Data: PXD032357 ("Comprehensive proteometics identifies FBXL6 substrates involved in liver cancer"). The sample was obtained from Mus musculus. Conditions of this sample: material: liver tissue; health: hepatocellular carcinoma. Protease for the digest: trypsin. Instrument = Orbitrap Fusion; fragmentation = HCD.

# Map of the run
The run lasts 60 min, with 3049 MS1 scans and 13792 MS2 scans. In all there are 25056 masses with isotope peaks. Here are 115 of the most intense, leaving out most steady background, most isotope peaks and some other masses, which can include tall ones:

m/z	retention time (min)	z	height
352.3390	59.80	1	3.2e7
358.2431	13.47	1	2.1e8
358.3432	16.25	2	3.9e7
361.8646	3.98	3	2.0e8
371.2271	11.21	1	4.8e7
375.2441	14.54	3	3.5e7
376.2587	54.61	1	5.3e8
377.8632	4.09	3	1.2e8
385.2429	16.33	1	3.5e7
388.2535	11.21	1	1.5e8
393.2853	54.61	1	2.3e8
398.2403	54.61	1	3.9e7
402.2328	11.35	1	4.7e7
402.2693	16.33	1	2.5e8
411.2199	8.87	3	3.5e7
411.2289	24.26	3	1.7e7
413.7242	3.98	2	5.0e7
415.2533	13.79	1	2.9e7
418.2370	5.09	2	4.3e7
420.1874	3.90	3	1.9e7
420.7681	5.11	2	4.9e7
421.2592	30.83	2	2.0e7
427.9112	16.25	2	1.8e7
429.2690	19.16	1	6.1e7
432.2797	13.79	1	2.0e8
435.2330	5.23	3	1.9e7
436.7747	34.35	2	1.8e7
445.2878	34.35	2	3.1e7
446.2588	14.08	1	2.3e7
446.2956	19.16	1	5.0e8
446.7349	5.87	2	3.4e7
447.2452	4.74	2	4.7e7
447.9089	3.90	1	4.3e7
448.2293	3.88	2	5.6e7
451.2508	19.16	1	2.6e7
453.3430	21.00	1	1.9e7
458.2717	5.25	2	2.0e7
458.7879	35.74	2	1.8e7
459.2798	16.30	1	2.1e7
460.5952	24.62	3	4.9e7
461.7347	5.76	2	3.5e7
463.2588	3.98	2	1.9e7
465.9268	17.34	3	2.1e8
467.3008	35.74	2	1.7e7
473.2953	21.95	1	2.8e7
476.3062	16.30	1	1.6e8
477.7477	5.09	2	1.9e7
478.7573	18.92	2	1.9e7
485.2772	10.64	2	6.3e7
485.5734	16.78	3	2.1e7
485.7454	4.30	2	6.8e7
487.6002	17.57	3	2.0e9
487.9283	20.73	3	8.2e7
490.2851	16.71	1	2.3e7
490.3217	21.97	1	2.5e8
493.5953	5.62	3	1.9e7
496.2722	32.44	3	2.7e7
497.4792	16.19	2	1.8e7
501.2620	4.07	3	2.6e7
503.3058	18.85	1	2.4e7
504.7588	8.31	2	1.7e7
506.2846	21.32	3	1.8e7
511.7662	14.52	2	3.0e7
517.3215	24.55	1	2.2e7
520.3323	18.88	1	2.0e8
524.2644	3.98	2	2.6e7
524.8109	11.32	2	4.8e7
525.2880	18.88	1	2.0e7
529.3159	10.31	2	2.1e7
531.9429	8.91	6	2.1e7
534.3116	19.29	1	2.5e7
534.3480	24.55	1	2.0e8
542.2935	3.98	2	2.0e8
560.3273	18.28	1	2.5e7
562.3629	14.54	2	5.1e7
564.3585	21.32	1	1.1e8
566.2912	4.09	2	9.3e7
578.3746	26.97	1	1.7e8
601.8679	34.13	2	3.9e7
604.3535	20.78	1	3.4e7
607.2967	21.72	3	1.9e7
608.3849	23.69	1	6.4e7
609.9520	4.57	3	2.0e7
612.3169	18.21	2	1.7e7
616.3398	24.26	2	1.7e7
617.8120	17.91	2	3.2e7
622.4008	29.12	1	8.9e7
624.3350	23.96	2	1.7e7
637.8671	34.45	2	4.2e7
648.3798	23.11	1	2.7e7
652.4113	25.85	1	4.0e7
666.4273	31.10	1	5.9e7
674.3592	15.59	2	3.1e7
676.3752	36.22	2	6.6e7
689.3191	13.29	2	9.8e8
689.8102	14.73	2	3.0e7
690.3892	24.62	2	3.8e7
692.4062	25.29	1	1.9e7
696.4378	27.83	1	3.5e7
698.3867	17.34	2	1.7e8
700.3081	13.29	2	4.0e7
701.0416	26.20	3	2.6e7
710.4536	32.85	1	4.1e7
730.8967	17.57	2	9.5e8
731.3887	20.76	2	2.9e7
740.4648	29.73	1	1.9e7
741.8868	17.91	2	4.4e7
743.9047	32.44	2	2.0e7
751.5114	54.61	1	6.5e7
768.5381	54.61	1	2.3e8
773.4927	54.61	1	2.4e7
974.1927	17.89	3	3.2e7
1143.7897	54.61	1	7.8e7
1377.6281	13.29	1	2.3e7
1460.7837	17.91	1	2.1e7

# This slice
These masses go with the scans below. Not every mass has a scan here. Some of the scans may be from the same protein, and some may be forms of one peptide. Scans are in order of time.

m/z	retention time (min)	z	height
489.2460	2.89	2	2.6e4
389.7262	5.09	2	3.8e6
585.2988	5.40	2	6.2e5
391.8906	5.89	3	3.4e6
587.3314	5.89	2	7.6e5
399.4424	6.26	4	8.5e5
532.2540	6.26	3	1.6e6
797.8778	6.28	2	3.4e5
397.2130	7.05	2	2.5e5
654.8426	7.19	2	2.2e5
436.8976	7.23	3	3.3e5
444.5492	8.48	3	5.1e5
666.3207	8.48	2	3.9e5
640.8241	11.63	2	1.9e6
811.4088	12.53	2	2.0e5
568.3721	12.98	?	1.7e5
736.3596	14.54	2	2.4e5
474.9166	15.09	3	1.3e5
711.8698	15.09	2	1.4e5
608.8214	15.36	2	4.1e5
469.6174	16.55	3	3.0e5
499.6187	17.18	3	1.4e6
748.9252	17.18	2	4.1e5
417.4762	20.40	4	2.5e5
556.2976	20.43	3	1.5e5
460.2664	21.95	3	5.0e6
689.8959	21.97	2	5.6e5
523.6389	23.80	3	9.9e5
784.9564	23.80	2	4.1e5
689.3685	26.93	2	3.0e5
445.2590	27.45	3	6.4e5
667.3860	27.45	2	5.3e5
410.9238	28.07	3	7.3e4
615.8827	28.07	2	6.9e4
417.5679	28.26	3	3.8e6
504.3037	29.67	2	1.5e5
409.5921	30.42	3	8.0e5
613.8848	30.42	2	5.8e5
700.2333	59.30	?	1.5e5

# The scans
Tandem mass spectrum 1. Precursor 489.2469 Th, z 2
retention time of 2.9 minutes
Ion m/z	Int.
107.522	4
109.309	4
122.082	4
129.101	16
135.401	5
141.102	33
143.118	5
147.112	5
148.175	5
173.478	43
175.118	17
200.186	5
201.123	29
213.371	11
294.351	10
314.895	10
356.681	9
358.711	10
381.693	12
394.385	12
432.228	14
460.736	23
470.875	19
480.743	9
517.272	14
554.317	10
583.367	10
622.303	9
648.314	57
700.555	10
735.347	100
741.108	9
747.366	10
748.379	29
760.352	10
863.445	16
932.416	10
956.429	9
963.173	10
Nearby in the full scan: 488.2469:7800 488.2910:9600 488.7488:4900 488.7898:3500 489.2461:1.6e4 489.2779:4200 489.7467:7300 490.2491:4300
Fragment assignments: no ion series assigned
Peptide call: no reliable match

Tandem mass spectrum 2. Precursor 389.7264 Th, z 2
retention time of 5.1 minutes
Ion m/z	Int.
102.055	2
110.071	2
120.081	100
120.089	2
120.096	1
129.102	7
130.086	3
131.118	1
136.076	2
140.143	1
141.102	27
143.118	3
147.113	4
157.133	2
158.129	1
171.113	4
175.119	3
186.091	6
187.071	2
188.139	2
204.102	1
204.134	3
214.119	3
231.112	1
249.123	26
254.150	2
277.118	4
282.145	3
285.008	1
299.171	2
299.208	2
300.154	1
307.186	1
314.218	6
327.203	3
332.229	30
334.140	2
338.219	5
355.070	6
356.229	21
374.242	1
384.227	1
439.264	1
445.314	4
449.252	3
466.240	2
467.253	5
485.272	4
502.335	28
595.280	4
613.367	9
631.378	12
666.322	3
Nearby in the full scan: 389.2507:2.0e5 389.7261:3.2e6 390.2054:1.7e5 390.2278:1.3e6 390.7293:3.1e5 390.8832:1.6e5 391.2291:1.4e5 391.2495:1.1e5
Fragment assignments: [(147.113, "y(1)"), (332.229, "y(3)"), (445.314, "y(4)"), (502.335, "y(5)"), (631.378, "y(6)"), (277.118, "b(2)"), (334.140, "b(3)"), (129.102, "y(1)-H2O"), (130.086, "y(1)-NH3"), (314.218, "y(3)-H2O"), (613.367, "y(6)-H2O"), (307.186, "y(6)-H2O²⁺"), (249.123, "a(2)"), (143.118, "int(GI-CO)"), (171.113, "int(GI)"), (187.071, "int(EG)"), (282.145, "int(EGI-H2O)"), (299.208, "int(IGK)"), (300.154, "int(EGI)"), (356.229, "int(GIGK)"), (102.055, "E immonium"), (120.081, "F immonium")]
Peptide call: FEGIGKK
Chance of being right: 98%

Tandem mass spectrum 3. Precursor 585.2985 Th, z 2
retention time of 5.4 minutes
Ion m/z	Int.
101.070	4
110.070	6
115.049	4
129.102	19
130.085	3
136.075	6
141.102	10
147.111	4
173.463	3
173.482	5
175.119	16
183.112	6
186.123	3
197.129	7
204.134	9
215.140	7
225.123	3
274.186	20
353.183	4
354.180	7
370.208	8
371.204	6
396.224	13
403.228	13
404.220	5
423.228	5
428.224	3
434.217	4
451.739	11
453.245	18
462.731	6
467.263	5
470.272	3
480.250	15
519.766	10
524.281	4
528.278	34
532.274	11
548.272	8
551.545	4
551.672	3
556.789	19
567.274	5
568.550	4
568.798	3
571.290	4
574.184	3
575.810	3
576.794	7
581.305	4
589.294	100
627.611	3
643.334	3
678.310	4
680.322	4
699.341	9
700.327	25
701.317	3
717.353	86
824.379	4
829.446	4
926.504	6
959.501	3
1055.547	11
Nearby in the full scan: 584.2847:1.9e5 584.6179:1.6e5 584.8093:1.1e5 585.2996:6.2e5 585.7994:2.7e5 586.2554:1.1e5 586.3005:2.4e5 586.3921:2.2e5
Fragment assignments: [(175.119, "y(1)"), (274.186, "y(2)"), (403.228, "y(3)"), (532.274, "y(4)"), (589.294, "y(5)"), (717.353, "y(6)"), (959.501, "y(7)"), (480.250, "y(7)²⁺"), (453.245, "b(3)"), (581.305, "b(4)"), (571.290, "y(5)-H2O"), (699.341, "y(6)-H2O"), (700.327, "y(6)-NH3"), (183.112, "a(2)"), (576.794, "parent-NH3²⁺"), (371.204, "int(K(gg)Q)"), (428.224, "int(K(gg)QG)"), (470.272, "int(VK(gg)Q)"), (101.070, "Q immonium")]
Peptide call: (pyro)-QVK(gg)QGEEVR
Chance of being right: 99%

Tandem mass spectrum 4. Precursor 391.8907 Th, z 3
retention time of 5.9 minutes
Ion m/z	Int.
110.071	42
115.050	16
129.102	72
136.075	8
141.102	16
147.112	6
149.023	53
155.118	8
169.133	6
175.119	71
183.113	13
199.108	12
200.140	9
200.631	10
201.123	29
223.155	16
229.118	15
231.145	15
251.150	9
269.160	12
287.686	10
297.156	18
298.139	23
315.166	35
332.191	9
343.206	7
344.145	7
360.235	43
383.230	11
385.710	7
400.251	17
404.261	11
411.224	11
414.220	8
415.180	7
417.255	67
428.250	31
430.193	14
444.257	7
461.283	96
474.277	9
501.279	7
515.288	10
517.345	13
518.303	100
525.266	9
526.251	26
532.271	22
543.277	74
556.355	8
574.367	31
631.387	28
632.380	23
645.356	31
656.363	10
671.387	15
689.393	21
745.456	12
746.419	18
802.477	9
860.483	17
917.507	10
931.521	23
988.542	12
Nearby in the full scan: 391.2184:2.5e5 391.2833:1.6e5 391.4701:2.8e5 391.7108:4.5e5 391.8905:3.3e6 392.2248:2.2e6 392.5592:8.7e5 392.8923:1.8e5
Fragment assignments: [(175.119, "y(1)"), (417.255, "y(2)"), (518.303, "y(3)"), (631.387, "y(4)"), (746.419, "y(5)"), (200.140, "b(2)"), (315.166, "b(3)"), (428.250, "b(4)"), (543.277, "b(5)"), (656.363, "b(6)"), (501.279, "y(3)-NH3"), (183.113, "b(2)-NH3"), (297.156, "b(3)-H2O"), (298.139, "b(3)-NH3"), (411.224, "b(4)-NH3"), (525.266, "b(5)-H2O"), (526.251, "b(5)-NH3"), (344.145, "int(DID)"), (415.180, "int(ADID)")]
Peptide call: KADIDLTK(gg)R
Chance of being right: 99%

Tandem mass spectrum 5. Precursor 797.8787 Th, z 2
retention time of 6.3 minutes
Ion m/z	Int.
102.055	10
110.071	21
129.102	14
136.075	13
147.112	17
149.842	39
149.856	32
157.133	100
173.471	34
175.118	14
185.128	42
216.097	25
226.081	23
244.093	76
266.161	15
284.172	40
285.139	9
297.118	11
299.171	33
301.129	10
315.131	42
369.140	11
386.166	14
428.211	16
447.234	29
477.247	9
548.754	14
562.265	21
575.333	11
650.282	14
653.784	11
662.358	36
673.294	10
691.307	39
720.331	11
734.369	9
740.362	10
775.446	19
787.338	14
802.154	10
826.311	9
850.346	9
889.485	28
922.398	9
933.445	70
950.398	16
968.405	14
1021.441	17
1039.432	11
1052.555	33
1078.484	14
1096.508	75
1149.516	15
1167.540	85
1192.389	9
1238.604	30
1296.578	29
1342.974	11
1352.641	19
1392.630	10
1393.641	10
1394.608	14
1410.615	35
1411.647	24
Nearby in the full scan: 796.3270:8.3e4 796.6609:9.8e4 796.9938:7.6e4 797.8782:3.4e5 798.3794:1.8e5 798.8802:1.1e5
Fragment assignments: [(147.112, "y(1)"), (284.172, "y(2)"), (447.234, "y(3)"), (562.265, "y(4)"), (691.307, "y(5)"), (933.445, "y(6)"), (1096.508, "y(7)"), (548.754, "y(7)²⁺"), (1167.540, "y(8)"), (1296.578, "y(9)"), (1410.615, "y(10)"), (185.128, "b(2)"), (299.171, "b(3)"), (428.211, "b(4)"), (129.102, "y(1)-H2O"), (266.161, "y(2)-H2O"), (673.294, "y(5)-H2O"), (1078.484, "y(7)-H2O"), (1149.516, "y(8)-H2O"), (1392.630, "y(10)-H2O"), (157.133, "a(2)"), (216.097, "int(NE-CO)"), (226.081, "int(NE-H2O)"), (244.093, "int(NE)"), (297.118, "int(NEA-H2O)"), (301.129, "int(YH)"), (315.131, "int(NEA)"), (477.247, "int(AYK(gg))"), (650.282, "int(YK(gg)ED)"), (102.055, "E immonium"), (110.071, "H immonium"), (136.075, "Y immonium"), (1393.641, "y(10)-H2O M+1")]
Peptide call: AINEAYK(gg)EDYHK
Chance of being right: 99%

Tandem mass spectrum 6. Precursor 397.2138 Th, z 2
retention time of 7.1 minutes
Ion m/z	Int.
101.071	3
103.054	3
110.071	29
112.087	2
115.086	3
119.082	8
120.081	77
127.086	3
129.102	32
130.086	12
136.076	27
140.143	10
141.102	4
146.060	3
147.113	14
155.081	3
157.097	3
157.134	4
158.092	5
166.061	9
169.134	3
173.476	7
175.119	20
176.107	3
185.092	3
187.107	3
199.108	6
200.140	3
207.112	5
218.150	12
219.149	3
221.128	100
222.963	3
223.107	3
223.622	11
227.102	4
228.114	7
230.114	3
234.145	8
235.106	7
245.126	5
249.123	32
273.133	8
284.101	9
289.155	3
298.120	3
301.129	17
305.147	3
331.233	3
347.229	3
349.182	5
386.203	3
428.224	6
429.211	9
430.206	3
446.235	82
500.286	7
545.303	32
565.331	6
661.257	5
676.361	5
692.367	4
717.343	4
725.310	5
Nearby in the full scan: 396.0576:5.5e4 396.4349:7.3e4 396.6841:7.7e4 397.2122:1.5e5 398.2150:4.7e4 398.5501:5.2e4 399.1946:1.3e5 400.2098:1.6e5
Fragment assignments: [(175.119, "y(1)"), (349.182, "y(3)"), (446.235, "y(4)"), (223.622, "y(4)²⁺"), (545.303, "y(5)"), (692.367, "y(6)"), (249.123, "b(2)"), (158.092, "y(1)-NH3"), (245.126, "y(2)-NH3"), (428.224, "y(4)-H2O"), (429.211, "y(4)-NH3"), (221.128, "a(2)"), (157.097, "int(PS-CO)"), (185.092, "int(PS)"), (112.087, "R-NH3 immonium"), (120.081, "F immonium")]
Peptide call: TFVPSSR
Chance of being right: 99%

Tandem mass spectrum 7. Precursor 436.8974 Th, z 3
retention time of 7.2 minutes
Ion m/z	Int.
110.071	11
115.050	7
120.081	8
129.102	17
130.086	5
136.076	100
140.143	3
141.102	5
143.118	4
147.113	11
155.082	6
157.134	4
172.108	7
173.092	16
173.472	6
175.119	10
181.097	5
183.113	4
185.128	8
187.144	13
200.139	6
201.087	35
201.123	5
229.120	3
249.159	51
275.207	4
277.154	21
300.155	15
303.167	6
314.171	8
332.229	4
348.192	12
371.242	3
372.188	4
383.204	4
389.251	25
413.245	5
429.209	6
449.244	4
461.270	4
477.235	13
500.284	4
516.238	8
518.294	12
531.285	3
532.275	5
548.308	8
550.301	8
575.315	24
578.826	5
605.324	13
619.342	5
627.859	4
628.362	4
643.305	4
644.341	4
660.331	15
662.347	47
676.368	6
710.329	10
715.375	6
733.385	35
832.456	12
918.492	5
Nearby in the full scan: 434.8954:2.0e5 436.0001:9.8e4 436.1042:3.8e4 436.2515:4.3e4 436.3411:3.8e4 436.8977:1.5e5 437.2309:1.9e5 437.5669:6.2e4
Fragment assignments: [(147.113, "y(1)"), (389.251, "y(2)"), (518.294, "y(3)"), (575.315, "y(4)"), (662.347, "y(5)"), (733.385, "y(6)"), (832.456, "y(7)"), (277.154, "b(2)"), (348.192, "b(3)"), (477.235, "b(4)"), (129.102, "y(1)-H2O"), (130.086, "y(1)-NH3"), (371.242, "y(2)-H2O"), (500.284, "y(3)-H2O"), (644.341, "y(5)-H2O"), (715.375, "y(6)-H2O"), (249.159, "a(2)"), (157.134, "int(LA-CO)"), (173.092, "int(AE-CO)"), (185.128, "int(LA)"), (201.087, "int(AE)"), (201.123, "int(EV-CO)"), (229.120, "int(EV)"), (300.155, "int(AEV)"), (314.171, "int(LAE)"), (372.188, "int(EK(gg))"), (429.209, "int(GEK(gg))"), (516.238, "int(SGEK(gg))"), (136.076, "Y immonium")]
Peptide call: YLAEVASGEK(gg)K
Chance of being right: 99%

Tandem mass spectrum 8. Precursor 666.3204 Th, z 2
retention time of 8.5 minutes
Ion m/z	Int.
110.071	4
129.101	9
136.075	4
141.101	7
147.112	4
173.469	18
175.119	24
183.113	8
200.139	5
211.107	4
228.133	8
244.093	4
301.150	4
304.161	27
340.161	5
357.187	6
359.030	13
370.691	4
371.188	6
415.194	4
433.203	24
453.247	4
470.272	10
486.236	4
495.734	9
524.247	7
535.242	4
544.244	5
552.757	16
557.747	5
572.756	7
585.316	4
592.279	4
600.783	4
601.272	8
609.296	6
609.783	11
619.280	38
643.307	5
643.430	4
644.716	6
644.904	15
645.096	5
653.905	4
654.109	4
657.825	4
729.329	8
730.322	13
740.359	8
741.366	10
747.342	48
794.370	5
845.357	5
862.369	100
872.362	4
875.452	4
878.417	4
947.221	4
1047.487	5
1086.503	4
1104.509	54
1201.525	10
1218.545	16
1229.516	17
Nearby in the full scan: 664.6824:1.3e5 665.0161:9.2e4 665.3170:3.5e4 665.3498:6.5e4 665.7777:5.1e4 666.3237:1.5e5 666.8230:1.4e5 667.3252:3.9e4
Fragment assignments: [(175.119, "y(1)"), (304.161, "y(2)"), (433.203, "y(3)"), (619.280, "y(4)"), (747.342, "y(5)"), (862.369, "y(6)"), (1104.509, "y(7)"), (552.757, "y(7)²⁺"), (1218.545, "y(8)"), (609.783, "y(8)²⁺"), (228.133, "b(2)"), (470.272, "b(3)"), (357.187, "b(5)²⁺"), (415.194, "y(3)-H2O"), (601.272, "y(4)-H2O"), (729.329, "y(5)-H2O"), (730.322, "y(5)-NH3"), (1086.503, "y(7)-H2O"), (544.244, "y(7)-NH3²⁺"), (1201.525, "y(8)-NH3"), (600.783, "y(8)-H2O²⁺"), (211.107, "b(2)-NH3"), (453.247, "b(3)-NH3"), (200.139, "a(2)"), (244.093, "int(DQ)")]
Peptide call: LNK(gg)DQWEER
Chance of being right: 99%

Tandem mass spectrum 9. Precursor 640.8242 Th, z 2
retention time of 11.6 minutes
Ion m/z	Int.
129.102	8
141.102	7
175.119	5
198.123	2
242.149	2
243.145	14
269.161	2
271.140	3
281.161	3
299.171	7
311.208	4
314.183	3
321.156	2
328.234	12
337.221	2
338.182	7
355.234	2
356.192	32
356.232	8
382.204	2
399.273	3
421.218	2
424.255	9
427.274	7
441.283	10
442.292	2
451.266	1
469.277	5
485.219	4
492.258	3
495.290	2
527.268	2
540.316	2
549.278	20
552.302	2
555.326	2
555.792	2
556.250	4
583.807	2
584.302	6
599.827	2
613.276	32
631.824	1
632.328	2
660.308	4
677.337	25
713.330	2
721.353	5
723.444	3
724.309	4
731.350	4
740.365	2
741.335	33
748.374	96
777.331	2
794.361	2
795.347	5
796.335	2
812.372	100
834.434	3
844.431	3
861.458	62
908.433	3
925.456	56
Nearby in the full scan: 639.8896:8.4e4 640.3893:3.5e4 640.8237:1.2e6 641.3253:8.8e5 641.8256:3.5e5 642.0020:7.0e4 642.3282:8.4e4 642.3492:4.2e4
Fragment assignments: [(175.119, "y(1)"), (338.182, "y(2)"), (485.219, "y(3)"), (556.250, "y(4)"), (613.276, "y(5)"), (741.335, "y(6)"), (812.372, "y(7)"), (925.456, "y(8)"), (584.302, "y(9)²⁺"), (356.192, "b(2)"), (469.277, "b(3)"), (540.316, "b(4)"), (321.156, "y(2)-NH3"), (421.218, "y(3)-CH4SO"), (492.258, "y(4)-CH4SO"), (549.278, "y(5)-CH4SO"), (677.337, "y(6)-CH4SO"), (724.309, "y(6)-NH3"), (748.374, "y(7)-CH4SO"), (795.347, "y(7)-NH3"), (861.458, "y(8)-CH4SO"), (908.433, "y(8)-NH3"), (552.302, "y(9)-CH4SO²⁺"), (451.266, "b(3)-H2O"), (441.283, "a(3)"), (631.824, "parent-H2O²⁺"), (328.234, "int(K(gg)I-CO)"), (356.232, "int(K(gg)I)"), (555.326, "int(K(gg)IAQ)"), (632.328, "parent-H2O²⁺ M+1")]
Peptide call: (ac)-AK(gg)IAQGAM(ox)YR
Chance of being right: 99%

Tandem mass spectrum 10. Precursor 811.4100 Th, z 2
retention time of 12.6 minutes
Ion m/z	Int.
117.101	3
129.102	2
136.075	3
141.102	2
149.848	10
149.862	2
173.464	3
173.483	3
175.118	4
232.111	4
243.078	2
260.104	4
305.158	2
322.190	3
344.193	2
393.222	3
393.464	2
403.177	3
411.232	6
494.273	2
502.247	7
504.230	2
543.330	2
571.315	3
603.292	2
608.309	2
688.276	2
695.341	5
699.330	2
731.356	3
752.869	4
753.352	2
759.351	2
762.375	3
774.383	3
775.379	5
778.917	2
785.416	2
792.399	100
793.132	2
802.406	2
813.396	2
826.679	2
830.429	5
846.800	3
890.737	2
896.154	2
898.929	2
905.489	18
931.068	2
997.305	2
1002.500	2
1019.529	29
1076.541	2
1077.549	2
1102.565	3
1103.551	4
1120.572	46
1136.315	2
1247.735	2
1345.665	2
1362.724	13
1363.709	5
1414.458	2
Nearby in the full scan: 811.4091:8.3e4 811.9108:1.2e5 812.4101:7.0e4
Fragment assignments: [(175.118, "y(1)"), (322.190, "y(2)"), (393.222, "y(3)"), (494.273, "y(4)"), (608.309, "y(5)"), (695.341, "y(6)"), (792.399, "y(7)"), (905.489, "y(8)"), (1019.529, "y(9)"), (1120.572, "y(10)"), (1362.724, "y(11)"), (260.104, "b(2)"), (502.247, "b(3)"), (603.292, "b(4)"), (830.429, "b(6)"), (305.158, "y(2)-NH3"), (774.383, "y(7)-H2O"), (775.379, "y(7)-NH3"), (1002.500, "y(9)-NH3"), (1102.565, "y(10)-H2O"), (1103.551, "y(10)-NH3"), (1345.665, "y(11)-NH3"), (752.869, "y(12)-H2O²⁺"), (753.352, "y(12)-NH3²⁺"), (699.330, "b(5)-H2O"), (813.396, "b(6)-NH3"), (232.111, "a(2)"), (802.406, "parent-H2O²⁺"), (344.193, "int(K(gg)T)"), (403.177, "int(C(cam)K(gg))")]
Peptide call: VC(cam)K(gg)TNLPSNTAFR
Chance of being right: 99%

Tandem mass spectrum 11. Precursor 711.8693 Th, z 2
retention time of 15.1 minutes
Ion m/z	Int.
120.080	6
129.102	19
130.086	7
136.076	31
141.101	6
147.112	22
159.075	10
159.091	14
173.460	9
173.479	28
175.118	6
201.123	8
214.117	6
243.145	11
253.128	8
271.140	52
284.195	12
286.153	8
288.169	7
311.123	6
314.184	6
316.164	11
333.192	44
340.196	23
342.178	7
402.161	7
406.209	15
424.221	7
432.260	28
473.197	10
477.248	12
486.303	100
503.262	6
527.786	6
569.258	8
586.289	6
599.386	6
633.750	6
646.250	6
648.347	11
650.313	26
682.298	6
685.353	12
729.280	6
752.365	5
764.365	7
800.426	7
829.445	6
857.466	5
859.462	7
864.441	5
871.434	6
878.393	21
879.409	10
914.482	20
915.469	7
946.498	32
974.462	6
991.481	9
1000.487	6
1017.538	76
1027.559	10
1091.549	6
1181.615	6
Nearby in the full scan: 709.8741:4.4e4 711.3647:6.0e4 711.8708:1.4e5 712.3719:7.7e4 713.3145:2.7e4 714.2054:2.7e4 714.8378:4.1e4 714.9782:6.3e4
Fragment assignments: [(147.112, "y(1)"), (333.192, "y(2)"), (432.260, "y(3)"), (859.462, "y(7)"), (946.498, "y(8)"), (1017.538, "y(9)"), (406.209, "b(2)"), (477.248, "b(3)"), (878.393, "b(7)"), (991.481, "b(8)"), (129.102, "y(1)-H2O"), (130.086, "y(1)-NH3"), (316.164, "y(2)-NH3"), (974.462, "b(8)-NH3"), (284.195, "int(AIV)"), (402.161, "int(ASEN)"), (136.076, "Y immonium"), (159.091, "W immonium")]
Peptide call: YK(gg)ASENAIVWK
Chance of being right: 99%

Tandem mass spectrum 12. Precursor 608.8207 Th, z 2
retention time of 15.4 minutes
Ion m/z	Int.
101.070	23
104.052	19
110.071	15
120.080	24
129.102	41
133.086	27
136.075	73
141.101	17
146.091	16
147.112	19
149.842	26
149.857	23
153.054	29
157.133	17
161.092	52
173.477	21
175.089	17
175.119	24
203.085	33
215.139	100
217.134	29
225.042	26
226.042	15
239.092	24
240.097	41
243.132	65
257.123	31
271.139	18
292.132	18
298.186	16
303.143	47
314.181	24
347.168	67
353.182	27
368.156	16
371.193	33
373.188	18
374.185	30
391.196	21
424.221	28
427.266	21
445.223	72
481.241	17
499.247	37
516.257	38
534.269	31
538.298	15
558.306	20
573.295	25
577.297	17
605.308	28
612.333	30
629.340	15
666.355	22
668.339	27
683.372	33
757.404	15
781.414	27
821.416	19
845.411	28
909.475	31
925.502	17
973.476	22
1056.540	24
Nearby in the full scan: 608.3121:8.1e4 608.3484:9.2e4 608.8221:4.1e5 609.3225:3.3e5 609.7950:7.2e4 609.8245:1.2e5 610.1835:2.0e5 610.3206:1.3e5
Fragment assignments: [(161.092, "y(2)"), (292.132, "y(3)"), (534.269, "y(4)"), (605.308, "y(5)"), (243.132, "b(2)"), (371.193, "b(3)"), (499.247, "b(4)"), (612.333, "b(5)"), (683.372, "b(6)"), (925.502, "b(7)"), (1056.540, "b(8)"), (516.257, "y(4)-H2O"), (353.182, "b(3)-H2O"), (481.241, "b(4)-H2O"), (666.355, "b(6)-NH3"), (215.139, "a(2)"), (427.266, "int(LAK(gg))"), (445.223, "int(AK(gg)M)"), (558.306, "int(LAK(gg)M)"), (101.070, "Q immonium"), (104.052, "M immonium")]
Peptide call: LEQQLAK(gg)MAA
Chance of being right: 99%

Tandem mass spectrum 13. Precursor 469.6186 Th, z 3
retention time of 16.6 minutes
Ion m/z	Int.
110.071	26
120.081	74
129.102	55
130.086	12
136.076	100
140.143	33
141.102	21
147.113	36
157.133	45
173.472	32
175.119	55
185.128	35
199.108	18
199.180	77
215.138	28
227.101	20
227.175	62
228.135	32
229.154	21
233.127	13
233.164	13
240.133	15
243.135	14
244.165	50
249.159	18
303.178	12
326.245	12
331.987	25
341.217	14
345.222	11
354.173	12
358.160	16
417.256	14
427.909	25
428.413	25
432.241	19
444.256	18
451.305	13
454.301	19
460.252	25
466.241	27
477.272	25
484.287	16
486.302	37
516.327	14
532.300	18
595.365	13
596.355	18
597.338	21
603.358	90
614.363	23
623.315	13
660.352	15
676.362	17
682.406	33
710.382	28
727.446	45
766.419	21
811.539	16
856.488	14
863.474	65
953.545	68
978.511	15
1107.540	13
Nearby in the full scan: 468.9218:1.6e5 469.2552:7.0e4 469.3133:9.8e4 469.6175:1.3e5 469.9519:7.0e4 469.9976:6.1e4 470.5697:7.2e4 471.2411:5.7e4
Fragment assignments: [(147.113, "y(1)"), (244.165, "y(2)"), (486.302, "y(3)"), (614.363, "y(4)"), (727.446, "y(5)"), (856.488, "y(6)"), (953.545, "y(7)"), (477.272, "y(7)²⁺"), (227.175, "b(2)"), (326.245, "b(3)"), (454.301, "b(4)"), (129.102, "y(1)-H2O"), (130.086, "y(1)-NH3"), (596.355, "y(4)-H2O"), (597.338, "y(4)-NH3"), (532.300, "y(8)-H2O²⁺"), (199.180, "a(2)"), (341.217, "int(LVQ)"), (484.287, "int(LQK(gg))"), (710.382, "int(PELQK(gg))")]
Peptide call: LLVQPELQK(gg)PK
Chance of being right: 99%

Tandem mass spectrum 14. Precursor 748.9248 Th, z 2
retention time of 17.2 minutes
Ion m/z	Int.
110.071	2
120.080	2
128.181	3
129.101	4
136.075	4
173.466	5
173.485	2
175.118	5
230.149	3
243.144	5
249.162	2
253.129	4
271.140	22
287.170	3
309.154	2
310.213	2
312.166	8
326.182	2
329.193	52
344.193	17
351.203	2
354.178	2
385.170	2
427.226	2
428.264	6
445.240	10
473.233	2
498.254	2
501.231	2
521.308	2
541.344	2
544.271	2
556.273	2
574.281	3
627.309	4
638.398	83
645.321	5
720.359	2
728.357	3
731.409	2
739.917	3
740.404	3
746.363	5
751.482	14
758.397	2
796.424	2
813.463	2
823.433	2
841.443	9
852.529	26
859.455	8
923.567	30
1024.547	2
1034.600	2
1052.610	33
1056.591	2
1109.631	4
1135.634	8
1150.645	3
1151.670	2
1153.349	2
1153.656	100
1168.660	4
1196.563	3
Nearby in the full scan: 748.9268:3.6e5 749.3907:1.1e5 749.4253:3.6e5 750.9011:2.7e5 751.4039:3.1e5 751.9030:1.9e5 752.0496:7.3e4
Fragment assignments: [(175.118, "y(1)"), (329.193, "y(3)"), (428.264, "y(4)"), (541.344, "y(5)"), (638.398, "y(6)"), (751.482, "y(7)"), (852.529, "y(8)"), (923.567, "y(9)"), (1052.610, "y(10)"), (1153.656, "y(11)"), (344.193, "b(2)"), (445.240, "b(3)"), (574.281, "b(4)"), (645.321, "b(5)"), (746.363, "b(6)"), (859.455, "b(7)"), (1168.660, "b(10)"), (312.166, "y(3)-NH3"), (1034.600, "y(10)-H2O"), (326.182, "b(2)-H2O"), (427.226, "b(3)-H2O"), (556.273, "b(4)-H2O"), (627.309, "b(5)-H2O"), (728.357, "b(6)-H2O"), (841.443, "b(7)-H2O"), (1150.645, "b(10)-H2O"), (739.917, "parent-H2O²⁺"), (740.404, "parent-NH3²⁺"), (310.213, "int(PLV)"), (473.233, "int(K(gg)TE)"), (544.271, "int(K(gg)TEA)")]
Peptide call: TK(gg)TEATIPLVPGR
Chance of being right: 99%

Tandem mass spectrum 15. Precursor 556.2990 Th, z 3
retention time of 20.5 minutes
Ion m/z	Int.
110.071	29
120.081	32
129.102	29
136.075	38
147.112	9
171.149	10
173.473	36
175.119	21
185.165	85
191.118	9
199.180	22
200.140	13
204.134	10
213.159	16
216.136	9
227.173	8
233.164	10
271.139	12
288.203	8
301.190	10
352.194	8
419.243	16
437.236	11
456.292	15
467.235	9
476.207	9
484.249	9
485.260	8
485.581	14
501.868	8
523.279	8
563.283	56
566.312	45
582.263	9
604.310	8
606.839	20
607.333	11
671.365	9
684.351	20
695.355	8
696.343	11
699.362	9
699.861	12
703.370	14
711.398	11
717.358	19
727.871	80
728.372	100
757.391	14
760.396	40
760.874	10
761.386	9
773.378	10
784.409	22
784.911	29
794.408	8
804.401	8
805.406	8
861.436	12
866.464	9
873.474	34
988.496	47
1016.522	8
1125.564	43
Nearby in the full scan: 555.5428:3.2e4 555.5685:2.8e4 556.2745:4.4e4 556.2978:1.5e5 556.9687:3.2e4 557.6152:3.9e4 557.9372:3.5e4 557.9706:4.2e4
Fragment assignments: [(175.119, "y(1)"), (288.203, "y(2)"), (419.243, "y(3)"), (566.312, "y(4)"), (703.370, "y(5)"), (760.396, "y(6)"), (873.474, "y(7)"), (437.236, "y(7)²⁺"), (988.496, "y(8)"), (1125.564, "y(9)"), (563.283, "y(9)²⁺"), (684.351, "y(10)²⁺"), (727.871, "y(11)²⁺"), (485.581, "y(11)³⁺"), (784.409, "y(12)²⁺"), (523.279, "y(12)³⁺"), (213.159, "b(2)"), (794.408, "b(6)"), (185.165, "a(2)"), (467.235, "int(SK(gg)H)"), (582.263, "int(SK(gg)HD)"), (110.071, "H immonium"), (120.081, "F immonium"), (728.372, "y(11)²⁺ M+1"), (784.911, "y(12)²⁺ M+1")]
Peptide call: VISK(gg)HDLGHFMLR
Chance of being right: 99%

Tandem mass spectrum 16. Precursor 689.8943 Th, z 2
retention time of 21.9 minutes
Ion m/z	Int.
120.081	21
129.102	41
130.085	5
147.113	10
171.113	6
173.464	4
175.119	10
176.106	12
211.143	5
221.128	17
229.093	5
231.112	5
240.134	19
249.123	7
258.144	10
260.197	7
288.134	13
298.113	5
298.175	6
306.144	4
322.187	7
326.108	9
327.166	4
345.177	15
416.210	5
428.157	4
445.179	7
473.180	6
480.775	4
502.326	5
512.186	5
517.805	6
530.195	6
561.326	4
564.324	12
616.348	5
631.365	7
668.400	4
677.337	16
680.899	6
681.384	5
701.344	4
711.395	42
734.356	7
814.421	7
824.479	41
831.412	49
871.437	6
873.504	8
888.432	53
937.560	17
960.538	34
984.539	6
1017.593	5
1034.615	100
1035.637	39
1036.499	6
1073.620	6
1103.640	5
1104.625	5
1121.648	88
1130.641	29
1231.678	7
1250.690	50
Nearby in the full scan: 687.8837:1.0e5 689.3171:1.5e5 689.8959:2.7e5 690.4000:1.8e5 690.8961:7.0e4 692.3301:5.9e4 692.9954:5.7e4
Fragment assignments: [(175.119, "y(1)"), (322.187, "y(2)"), (564.324, "y(3)"), (711.395, "y(4)"), (824.479, "y(5)"), (937.560, "y(6)"), (1034.615, "y(7)"), (517.805, "y(7)²⁺"), (1121.648, "y(8)"), (561.326, "y(8)²⁺"), (1250.690, "y(9)"), (258.144, "b(2)"), (345.177, "b(3)"), (668.400, "b(6)"), (1017.593, "y(7)-NH3"), (1103.640, "y(8)-H2O"), (1104.625, "y(8)-NH3"), (240.134, "b(2)-H2O"), (327.166, "b(3)-H2O"), (681.384, "parent-NH3²⁺"), (211.143, "int(PL)"), (298.175, "int(SPL)"), (120.081, "F immonium")]
Peptide call: KESPLLFK(gg)FR
Chance of being right: 99%
Likely also present: GGGGNFGPGPGSNFR [z=2] - b(4) 229.093, y(6) 677.337, y(7) 734.356, y(8) 831.412, y(9) 888.432

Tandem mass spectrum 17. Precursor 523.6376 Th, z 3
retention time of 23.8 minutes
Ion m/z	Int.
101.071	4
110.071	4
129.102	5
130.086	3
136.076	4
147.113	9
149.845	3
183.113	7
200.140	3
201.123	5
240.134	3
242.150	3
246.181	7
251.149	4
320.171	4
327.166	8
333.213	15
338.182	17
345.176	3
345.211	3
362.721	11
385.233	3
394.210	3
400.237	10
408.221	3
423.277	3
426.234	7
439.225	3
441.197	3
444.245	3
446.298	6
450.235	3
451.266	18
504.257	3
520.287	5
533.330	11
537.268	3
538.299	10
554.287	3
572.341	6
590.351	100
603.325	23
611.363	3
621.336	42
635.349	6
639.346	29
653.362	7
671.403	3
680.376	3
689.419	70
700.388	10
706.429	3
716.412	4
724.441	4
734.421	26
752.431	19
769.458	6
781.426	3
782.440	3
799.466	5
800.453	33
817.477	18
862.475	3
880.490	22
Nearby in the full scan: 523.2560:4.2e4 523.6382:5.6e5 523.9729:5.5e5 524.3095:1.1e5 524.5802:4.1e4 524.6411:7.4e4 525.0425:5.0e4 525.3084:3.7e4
Fragment assignments: [(147.113, "y(1)"), (246.181, "y(2)"), (333.213, "y(3)"), (446.298, "y(4)"), (533.330, "y(5)"), (590.351, "y(6)"), (689.419, "y(7)"), (345.211, "y(7)²⁺"), (817.477, "y(8)"), (201.123, "b(2)"), (338.182, "b(3)"), (451.266, "b(4)"), (538.299, "b(5)"), (639.346, "b(6)"), (752.431, "b(7)"), (880.490, "b(8)"), (129.102, "y(1)-H2O"), (130.086, "y(1)-NH3"), (572.341, "y(6)-H2O"), (671.403, "y(7)-H2O"), (799.466, "y(8)-H2O"), (800.453, "y(8)-NH3"), (400.237, "y(8)-H2O²⁺"), (183.113, "b(2)-H2O"), (520.287, "b(5)-H2O"), (621.336, "b(6)-H2O"), (734.421, "b(7)-H2O"), (862.475, "b(8)-H2O"), (653.362, "b(13)-H2O²⁺"), (242.150, "int(LQ)"), (251.149, "int(HL)"), (345.176, "int(GSLS)"), (101.071, "Q immonium"), (110.071, "H immonium")]
Peptide call: VTHLSTLQVGSLSVK
Chance of being right: 99%

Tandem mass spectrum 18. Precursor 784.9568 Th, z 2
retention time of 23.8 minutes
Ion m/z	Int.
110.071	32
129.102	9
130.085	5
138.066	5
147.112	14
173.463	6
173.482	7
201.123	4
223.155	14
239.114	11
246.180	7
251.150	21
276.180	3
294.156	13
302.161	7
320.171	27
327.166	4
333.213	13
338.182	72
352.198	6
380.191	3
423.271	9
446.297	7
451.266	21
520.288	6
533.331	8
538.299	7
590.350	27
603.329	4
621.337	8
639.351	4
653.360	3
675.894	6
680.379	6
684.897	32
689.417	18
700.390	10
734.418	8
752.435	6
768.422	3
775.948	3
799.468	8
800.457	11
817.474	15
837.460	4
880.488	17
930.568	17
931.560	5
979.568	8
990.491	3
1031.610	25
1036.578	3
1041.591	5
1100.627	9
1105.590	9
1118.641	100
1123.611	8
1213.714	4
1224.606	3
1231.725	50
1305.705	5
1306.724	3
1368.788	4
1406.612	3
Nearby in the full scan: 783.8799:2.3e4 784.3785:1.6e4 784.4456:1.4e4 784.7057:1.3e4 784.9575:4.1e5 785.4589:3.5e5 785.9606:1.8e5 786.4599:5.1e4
Same neutral mass as scan 17, at another charge and at about the same time. The peaks in common include scan 17's y(1), y(2), y(3), y(4), y(5), y(6), y(7) and y(8).
Fragment assignments: [(147.112, "y(1)"), (246.180, "y(2)"), (333.213, "y(3)"), (446.297, "y(4)"), (533.331, "y(5)"), (590.350, "y(6)"), (689.417, "y(7)"), (817.474, "y(8)"), (930.568, "y(9)"), (1031.610, "y(10)"), (1118.641, "y(11)"), (1231.725, "y(12)"), (1368.788, "y(13)"), (684.897, "y(13)²⁺"), (201.123, "b(2)"), (338.182, "b(3)"), (451.266, "b(4)"), (538.299, "b(5)"), (639.351, "b(6)"), (752.435, "b(7)"), (880.488, "b(8)"), (1036.578, "b(10)"), (1123.611, "b(11)"), (129.102, "y(1)-H2O"), (130.085, "y(1)-NH3"), (799.468, "y(8)-H2O"), (800.457, "y(8)-NH3"), (1100.627, "y(11)-H2O"), (1213.714, "y(12)-H2O"), (675.894, "y(13)-H2O²⁺"), (320.171, "b(3)-H2O"), (520.288, "b(5)-H2O"), (621.337, "b(6)-H2O"), (734.418, "b(7)-H2O"), (1305.705, "b(13)-H2O"), (653.360, "b(13)-H2O²⁺"), (423.271, "a(4)"), (775.948, "parent-H2O²⁺"), (223.155, "int(HL-CO)"), (239.114, "int(TH)"), (251.150, "int(HL)"), (352.198, "int(THL)"), (110.071, "H immonium")]
Peptide call: VTHLSTLQVGSLSVK
Chance of being right: 99%

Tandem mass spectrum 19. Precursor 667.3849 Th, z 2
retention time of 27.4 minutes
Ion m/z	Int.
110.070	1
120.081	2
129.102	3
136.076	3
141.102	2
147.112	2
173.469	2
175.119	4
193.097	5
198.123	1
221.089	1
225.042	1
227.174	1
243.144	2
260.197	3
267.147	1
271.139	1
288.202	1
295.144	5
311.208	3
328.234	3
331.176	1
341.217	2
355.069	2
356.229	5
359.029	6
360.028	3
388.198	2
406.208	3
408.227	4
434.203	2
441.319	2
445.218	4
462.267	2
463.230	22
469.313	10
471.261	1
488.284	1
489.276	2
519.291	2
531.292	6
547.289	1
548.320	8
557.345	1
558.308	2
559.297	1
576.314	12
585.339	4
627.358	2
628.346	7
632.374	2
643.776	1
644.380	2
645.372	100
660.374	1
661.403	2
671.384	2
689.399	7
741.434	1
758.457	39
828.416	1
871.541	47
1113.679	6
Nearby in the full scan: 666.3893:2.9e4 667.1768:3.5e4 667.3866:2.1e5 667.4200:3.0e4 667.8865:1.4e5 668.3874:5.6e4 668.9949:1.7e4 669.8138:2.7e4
Fragment assignments: [(175.119, "y(1)"), (288.202, "y(2)"), (548.320, "y(4)"), (645.372, "y(5)"), (758.457, "y(6)"), (871.541, "y(7)"), (1113.679, "y(8)"), (557.345, "y(8)²⁺"), (221.089, "b(2)"), (463.230, "b(3)"), (576.314, "b(4)"), (689.399, "b(5)"), (531.292, "y(4)-NH3"), (628.346, "y(5)-NH3"), (741.434, "y(6)-NH3"), (445.218, "b(3)-H2O"), (558.308, "b(4)-H2O"), (671.384, "b(5)-H2O"), (193.097, "a(2)"), (661.403, "a(5)"), (227.174, "int(LL)"), (328.234, "int(K(gg)L-CO)"), (356.229, "int(K(gg)L)"), (406.208, "int(YK(gg))"), (469.313, "int(K(gg)LL)"), (471.261, "int(LPPY)"), (519.291, "int(YK(gg)L)"), (632.374, "int(YK(gg)LL)"), (136.076, "Y immonium")]
Peptide call: GYK(gg)LLPPYLR
Chance of being right: 99%

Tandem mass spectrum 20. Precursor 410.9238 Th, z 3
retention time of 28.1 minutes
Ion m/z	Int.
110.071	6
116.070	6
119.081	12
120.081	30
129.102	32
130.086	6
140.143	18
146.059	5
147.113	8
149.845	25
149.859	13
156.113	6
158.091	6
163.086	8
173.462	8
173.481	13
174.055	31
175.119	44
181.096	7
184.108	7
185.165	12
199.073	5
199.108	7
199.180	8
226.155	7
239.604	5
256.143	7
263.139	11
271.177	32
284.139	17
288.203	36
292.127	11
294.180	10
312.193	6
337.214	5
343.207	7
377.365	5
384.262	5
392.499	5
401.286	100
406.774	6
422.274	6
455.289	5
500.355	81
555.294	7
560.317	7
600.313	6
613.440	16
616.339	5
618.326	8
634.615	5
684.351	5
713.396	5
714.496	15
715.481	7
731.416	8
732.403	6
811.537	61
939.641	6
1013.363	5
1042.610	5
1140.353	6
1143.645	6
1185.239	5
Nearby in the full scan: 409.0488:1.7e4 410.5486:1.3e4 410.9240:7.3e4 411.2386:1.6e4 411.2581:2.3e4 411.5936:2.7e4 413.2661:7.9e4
Fragment assignments: [(175.119, "y(1)"), (288.203, "y(2)"), (401.286, "y(3)"), (500.355, "y(4)"), (613.440, "y(5)"), (714.496, "y(6)"), (811.537, "y(7)"), (939.641, "y(8)"), (292.127, "b(2)"), (618.326, "b(5)"), (731.416, "b(6)"), (158.091, "y(1)-NH3"), (271.177, "y(2)-NH3"), (384.262, "y(3)-NH3"), (600.313, "b(5)-H2O"), (713.396, "b(6)-H2O"), (181.096, "int(PT-H2O)"), (199.108, "int(PT)"), (226.155, "int(KP)"), (294.180, "int(PTL-H2O)"), (312.193, "int(PTL)")]
Peptide call: TW(kyn)KPTLVILR
Chance of being right: 90%

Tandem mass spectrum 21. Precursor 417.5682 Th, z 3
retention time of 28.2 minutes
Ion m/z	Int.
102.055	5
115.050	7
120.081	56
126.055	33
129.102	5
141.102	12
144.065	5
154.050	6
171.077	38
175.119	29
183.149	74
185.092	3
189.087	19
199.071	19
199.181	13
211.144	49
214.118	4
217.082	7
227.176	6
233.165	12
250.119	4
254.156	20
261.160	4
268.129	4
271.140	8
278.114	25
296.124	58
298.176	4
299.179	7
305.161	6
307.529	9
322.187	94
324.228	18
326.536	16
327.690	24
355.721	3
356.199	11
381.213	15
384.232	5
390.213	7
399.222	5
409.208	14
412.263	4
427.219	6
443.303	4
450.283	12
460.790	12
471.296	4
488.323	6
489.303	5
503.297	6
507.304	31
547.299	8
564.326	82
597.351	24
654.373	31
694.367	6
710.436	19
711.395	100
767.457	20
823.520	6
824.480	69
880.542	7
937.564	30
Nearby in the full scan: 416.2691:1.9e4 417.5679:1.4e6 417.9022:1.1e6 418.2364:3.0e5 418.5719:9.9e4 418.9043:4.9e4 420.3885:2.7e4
Relative to scan 16, the neutral mass is about 128.09 Da lighter. The peaks in common include that scan's y(1), y(2), y(3), y(4), y(5) and y(6). Shifted by that mass: that scan's b(3) to 217.082 (b(2) here).
Fragment assignments: [(175.119, "y(1)"), (322.187, "y(2)"), (564.326, "y(3)"), (711.395, "y(4)"), (356.199, "y(4)²⁺"), (824.480, "y(5)"), (937.564, "y(6)"), (217.082, "b(2)"), (427.219, "b(4)"), (305.161, "y(2)-NH3"), (547.299, "y(3)-NH3"), (694.367, "y(4)-NH3"), (199.071, "b(2)-H2O"), (296.124, "b(3)-H2O"), (409.208, "b(4)-H2O"), (102.055, "a(1)"), (189.087, "a(2)"), (399.222, "a(4)"), (183.149, "int(PL-CO)"), (185.092, "int(SP)"), (199.181, "int(LL-CO)"), (211.144, "int(PL)"), (227.176, "int(LL)"), (233.165, "int(LF-CO)"), (261.160, "int(LF)"), (298.176, "int(SPL)"), (324.228, "int(PLL)"), (390.213, "int(FK(gg))"), (471.296, "int(PLLF)"), (503.297, "int(LFK(gg))"), (120.081, "F immonium")]
Peptide call: ESPLLFK(gg)FR
Chance of being right: 99%

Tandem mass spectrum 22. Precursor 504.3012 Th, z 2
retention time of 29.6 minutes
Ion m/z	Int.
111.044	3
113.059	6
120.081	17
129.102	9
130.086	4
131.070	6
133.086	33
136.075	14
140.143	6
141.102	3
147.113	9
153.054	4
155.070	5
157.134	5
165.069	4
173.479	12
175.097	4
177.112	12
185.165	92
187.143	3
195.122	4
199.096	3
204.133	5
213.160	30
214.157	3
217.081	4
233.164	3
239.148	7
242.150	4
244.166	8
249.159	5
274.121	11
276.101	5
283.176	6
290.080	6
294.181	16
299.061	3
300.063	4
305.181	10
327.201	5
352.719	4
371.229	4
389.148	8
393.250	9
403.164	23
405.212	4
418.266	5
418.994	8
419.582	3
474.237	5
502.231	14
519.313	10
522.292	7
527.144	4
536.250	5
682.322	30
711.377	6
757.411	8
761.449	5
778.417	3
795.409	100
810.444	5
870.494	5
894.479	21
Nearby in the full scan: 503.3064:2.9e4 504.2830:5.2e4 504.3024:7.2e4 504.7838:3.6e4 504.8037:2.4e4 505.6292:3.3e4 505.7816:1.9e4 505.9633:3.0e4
Fragment assignments: no ion series assigned
Peptide call: no confident match

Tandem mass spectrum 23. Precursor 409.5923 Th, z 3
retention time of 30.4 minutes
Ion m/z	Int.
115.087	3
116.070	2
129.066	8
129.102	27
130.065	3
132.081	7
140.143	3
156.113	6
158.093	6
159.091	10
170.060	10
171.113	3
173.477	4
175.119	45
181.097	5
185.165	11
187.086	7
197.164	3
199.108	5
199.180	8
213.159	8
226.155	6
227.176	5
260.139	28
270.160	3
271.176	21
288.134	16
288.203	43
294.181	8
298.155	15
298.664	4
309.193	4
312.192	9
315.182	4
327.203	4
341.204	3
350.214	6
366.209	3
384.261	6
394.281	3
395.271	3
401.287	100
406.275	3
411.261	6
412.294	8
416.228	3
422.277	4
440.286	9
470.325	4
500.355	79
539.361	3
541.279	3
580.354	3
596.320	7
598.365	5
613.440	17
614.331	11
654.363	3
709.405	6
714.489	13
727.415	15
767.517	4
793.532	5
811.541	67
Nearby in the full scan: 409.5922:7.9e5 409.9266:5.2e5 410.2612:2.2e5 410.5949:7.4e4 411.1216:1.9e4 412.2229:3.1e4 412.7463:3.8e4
Against scan 20, this peptide measures about 3.99 Da lighter. The peaks in common include that scan's y(1), y(2), y(3), y(4), y(5), y(6) and y(7). Shifted by that mass: scan 20's b(2) to 288.134, b(5) to 614.331, b(6) to 727.415.
Fragment assignments: [(175.119, "y(1)"), (288.203, "y(2)"), (401.287, "y(3)"), (500.355, "y(4)"), (613.440, "y(5)"), (714.489, "y(6)"), (811.541, "y(7)"), (406.275, "y(7)²⁺"), (470.325, "y(8)²⁺"), (288.134, "b(2)"), (416.228, "b(3)"), (614.331, "b(5)"), (727.415, "b(6)"), (158.093, "y(1)-NH3"), (271.176, "y(2)-NH3"), (384.261, "y(3)-NH3"), (793.532, "y(7)-H2O"), (596.320, "b(5)-H2O"), (298.664, "b(5)-H2O²⁺"), (709.405, "b(6)-H2O"), (260.139, "a(2)"), (171.113, "int(PT-CO)"), (181.097, "int(PT-H2O)"), (185.165, "int(LV-CO)"), (199.108, "int(PT)"), (199.180, "int(IL-CO)"), (213.159, "int(LV)"), (226.155, "int(KP)"), (227.176, "int(IL)"), (294.181, "int(PTL-H2O)"), (309.193, "int(KPT-H2O)"), (312.192, "int(PTL)"), (315.182, "int(WK)"), (327.203, "int(KPT)"), (411.261, "int(PTLV)"), (440.286, "int(KPTL)"), (159.091, "W immonium")]
Peptide call: TWKPTLVILR
Chance of being right: 99%

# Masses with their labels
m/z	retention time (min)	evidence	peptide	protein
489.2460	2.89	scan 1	unknown	-
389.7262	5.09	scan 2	FEGIGKK	Ahdc1
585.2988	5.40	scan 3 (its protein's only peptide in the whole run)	(pyro)-QVK(gg)QGEEVR	Btnl9 (rests on one peptide)
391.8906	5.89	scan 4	KADIDLTK(gg)R	Rps18
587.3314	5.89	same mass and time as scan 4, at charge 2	KADIDLTK(gg)R	Rps18
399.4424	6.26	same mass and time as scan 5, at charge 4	AINEAYK(gg)EDYHK	Anxa6
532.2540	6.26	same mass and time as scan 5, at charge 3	AINEAYK(gg)EDYHK	Anxa6
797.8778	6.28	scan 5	AINEAYK(gg)EDYHK	Anxa6
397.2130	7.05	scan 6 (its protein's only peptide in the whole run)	TFVPSSR	Lcn2 (rests on one peptide)
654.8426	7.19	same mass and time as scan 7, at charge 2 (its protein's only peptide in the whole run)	YLAEVASGEK(gg)K	Ywhah (rests on one peptide)
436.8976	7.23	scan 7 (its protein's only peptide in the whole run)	YLAEVASGEK(gg)K	Ywhah (rests on one peptide)
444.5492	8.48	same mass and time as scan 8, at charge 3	LNK(gg)DQWEER	Msn
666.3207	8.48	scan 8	LNK(gg)DQWEER	Msn
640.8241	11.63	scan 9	(ac)-AK(gg)IAQGAM(ox)YR	Anxa6
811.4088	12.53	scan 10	VC(cam)K(gg)TNLPSNTAFR	Aox3
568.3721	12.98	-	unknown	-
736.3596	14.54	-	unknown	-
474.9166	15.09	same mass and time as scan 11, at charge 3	YK(gg)ASENAIVWK	Ap2m1
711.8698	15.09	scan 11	YK(gg)ASENAIVWK	Ap2m1
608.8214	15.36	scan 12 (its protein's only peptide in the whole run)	LEQQLAK(gg)MAA	Coro1c (rests on one peptide)
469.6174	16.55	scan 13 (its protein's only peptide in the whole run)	LLVQPELQK(gg)PK	Predicted gene, 49394 (A0A2I3BPR3) (rests on one peptide)
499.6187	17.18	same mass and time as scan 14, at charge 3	TK(gg)TEATIPLVPGR	Ndfip1
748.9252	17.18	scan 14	TK(gg)TEATIPLVPGR	Ndfip1
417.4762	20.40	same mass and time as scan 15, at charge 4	VISK(gg)HDLGHFMLR	Blvrb
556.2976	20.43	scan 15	VISK(gg)HDLGHFMLR	Blvrb
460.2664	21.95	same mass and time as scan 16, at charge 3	KESPLLFK(gg)FR	Msn
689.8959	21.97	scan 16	KESPLLFK(gg)FR	Msn
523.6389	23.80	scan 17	VTHLSTLQVGSLSVK	Hagh
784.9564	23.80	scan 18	VTHLSTLQVGSLSVK	Hagh
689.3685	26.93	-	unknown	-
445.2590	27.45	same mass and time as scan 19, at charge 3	GYK(gg)LLPPYLR	Nampt
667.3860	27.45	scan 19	GYK(gg)LLPPYLR	Nampt
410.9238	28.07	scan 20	TW(kyn)KPTLVILR	Arpc1b
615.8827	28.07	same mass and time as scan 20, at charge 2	TW(kyn)KPTLVILR	Arpc1b
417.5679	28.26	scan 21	ESPLLFK(gg)FR	Msn
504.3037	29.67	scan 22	unknown	-
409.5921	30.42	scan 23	TWKPTLVILR	Arpc1b
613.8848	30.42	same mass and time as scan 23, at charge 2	TWKPTLVILR	Arpc1b
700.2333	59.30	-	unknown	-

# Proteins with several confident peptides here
- Scans 5 and 9: 2 peptides of Annexin A6 (Anxa6, P14824). These scans cover residues 2-11 and 472-483 of its 673 residues.
- Scans 8, 16 and 21: 3 peptides of Moesin (Msn, P26041). These scans cover residues 72-81 and 163-171 of its 577 residues.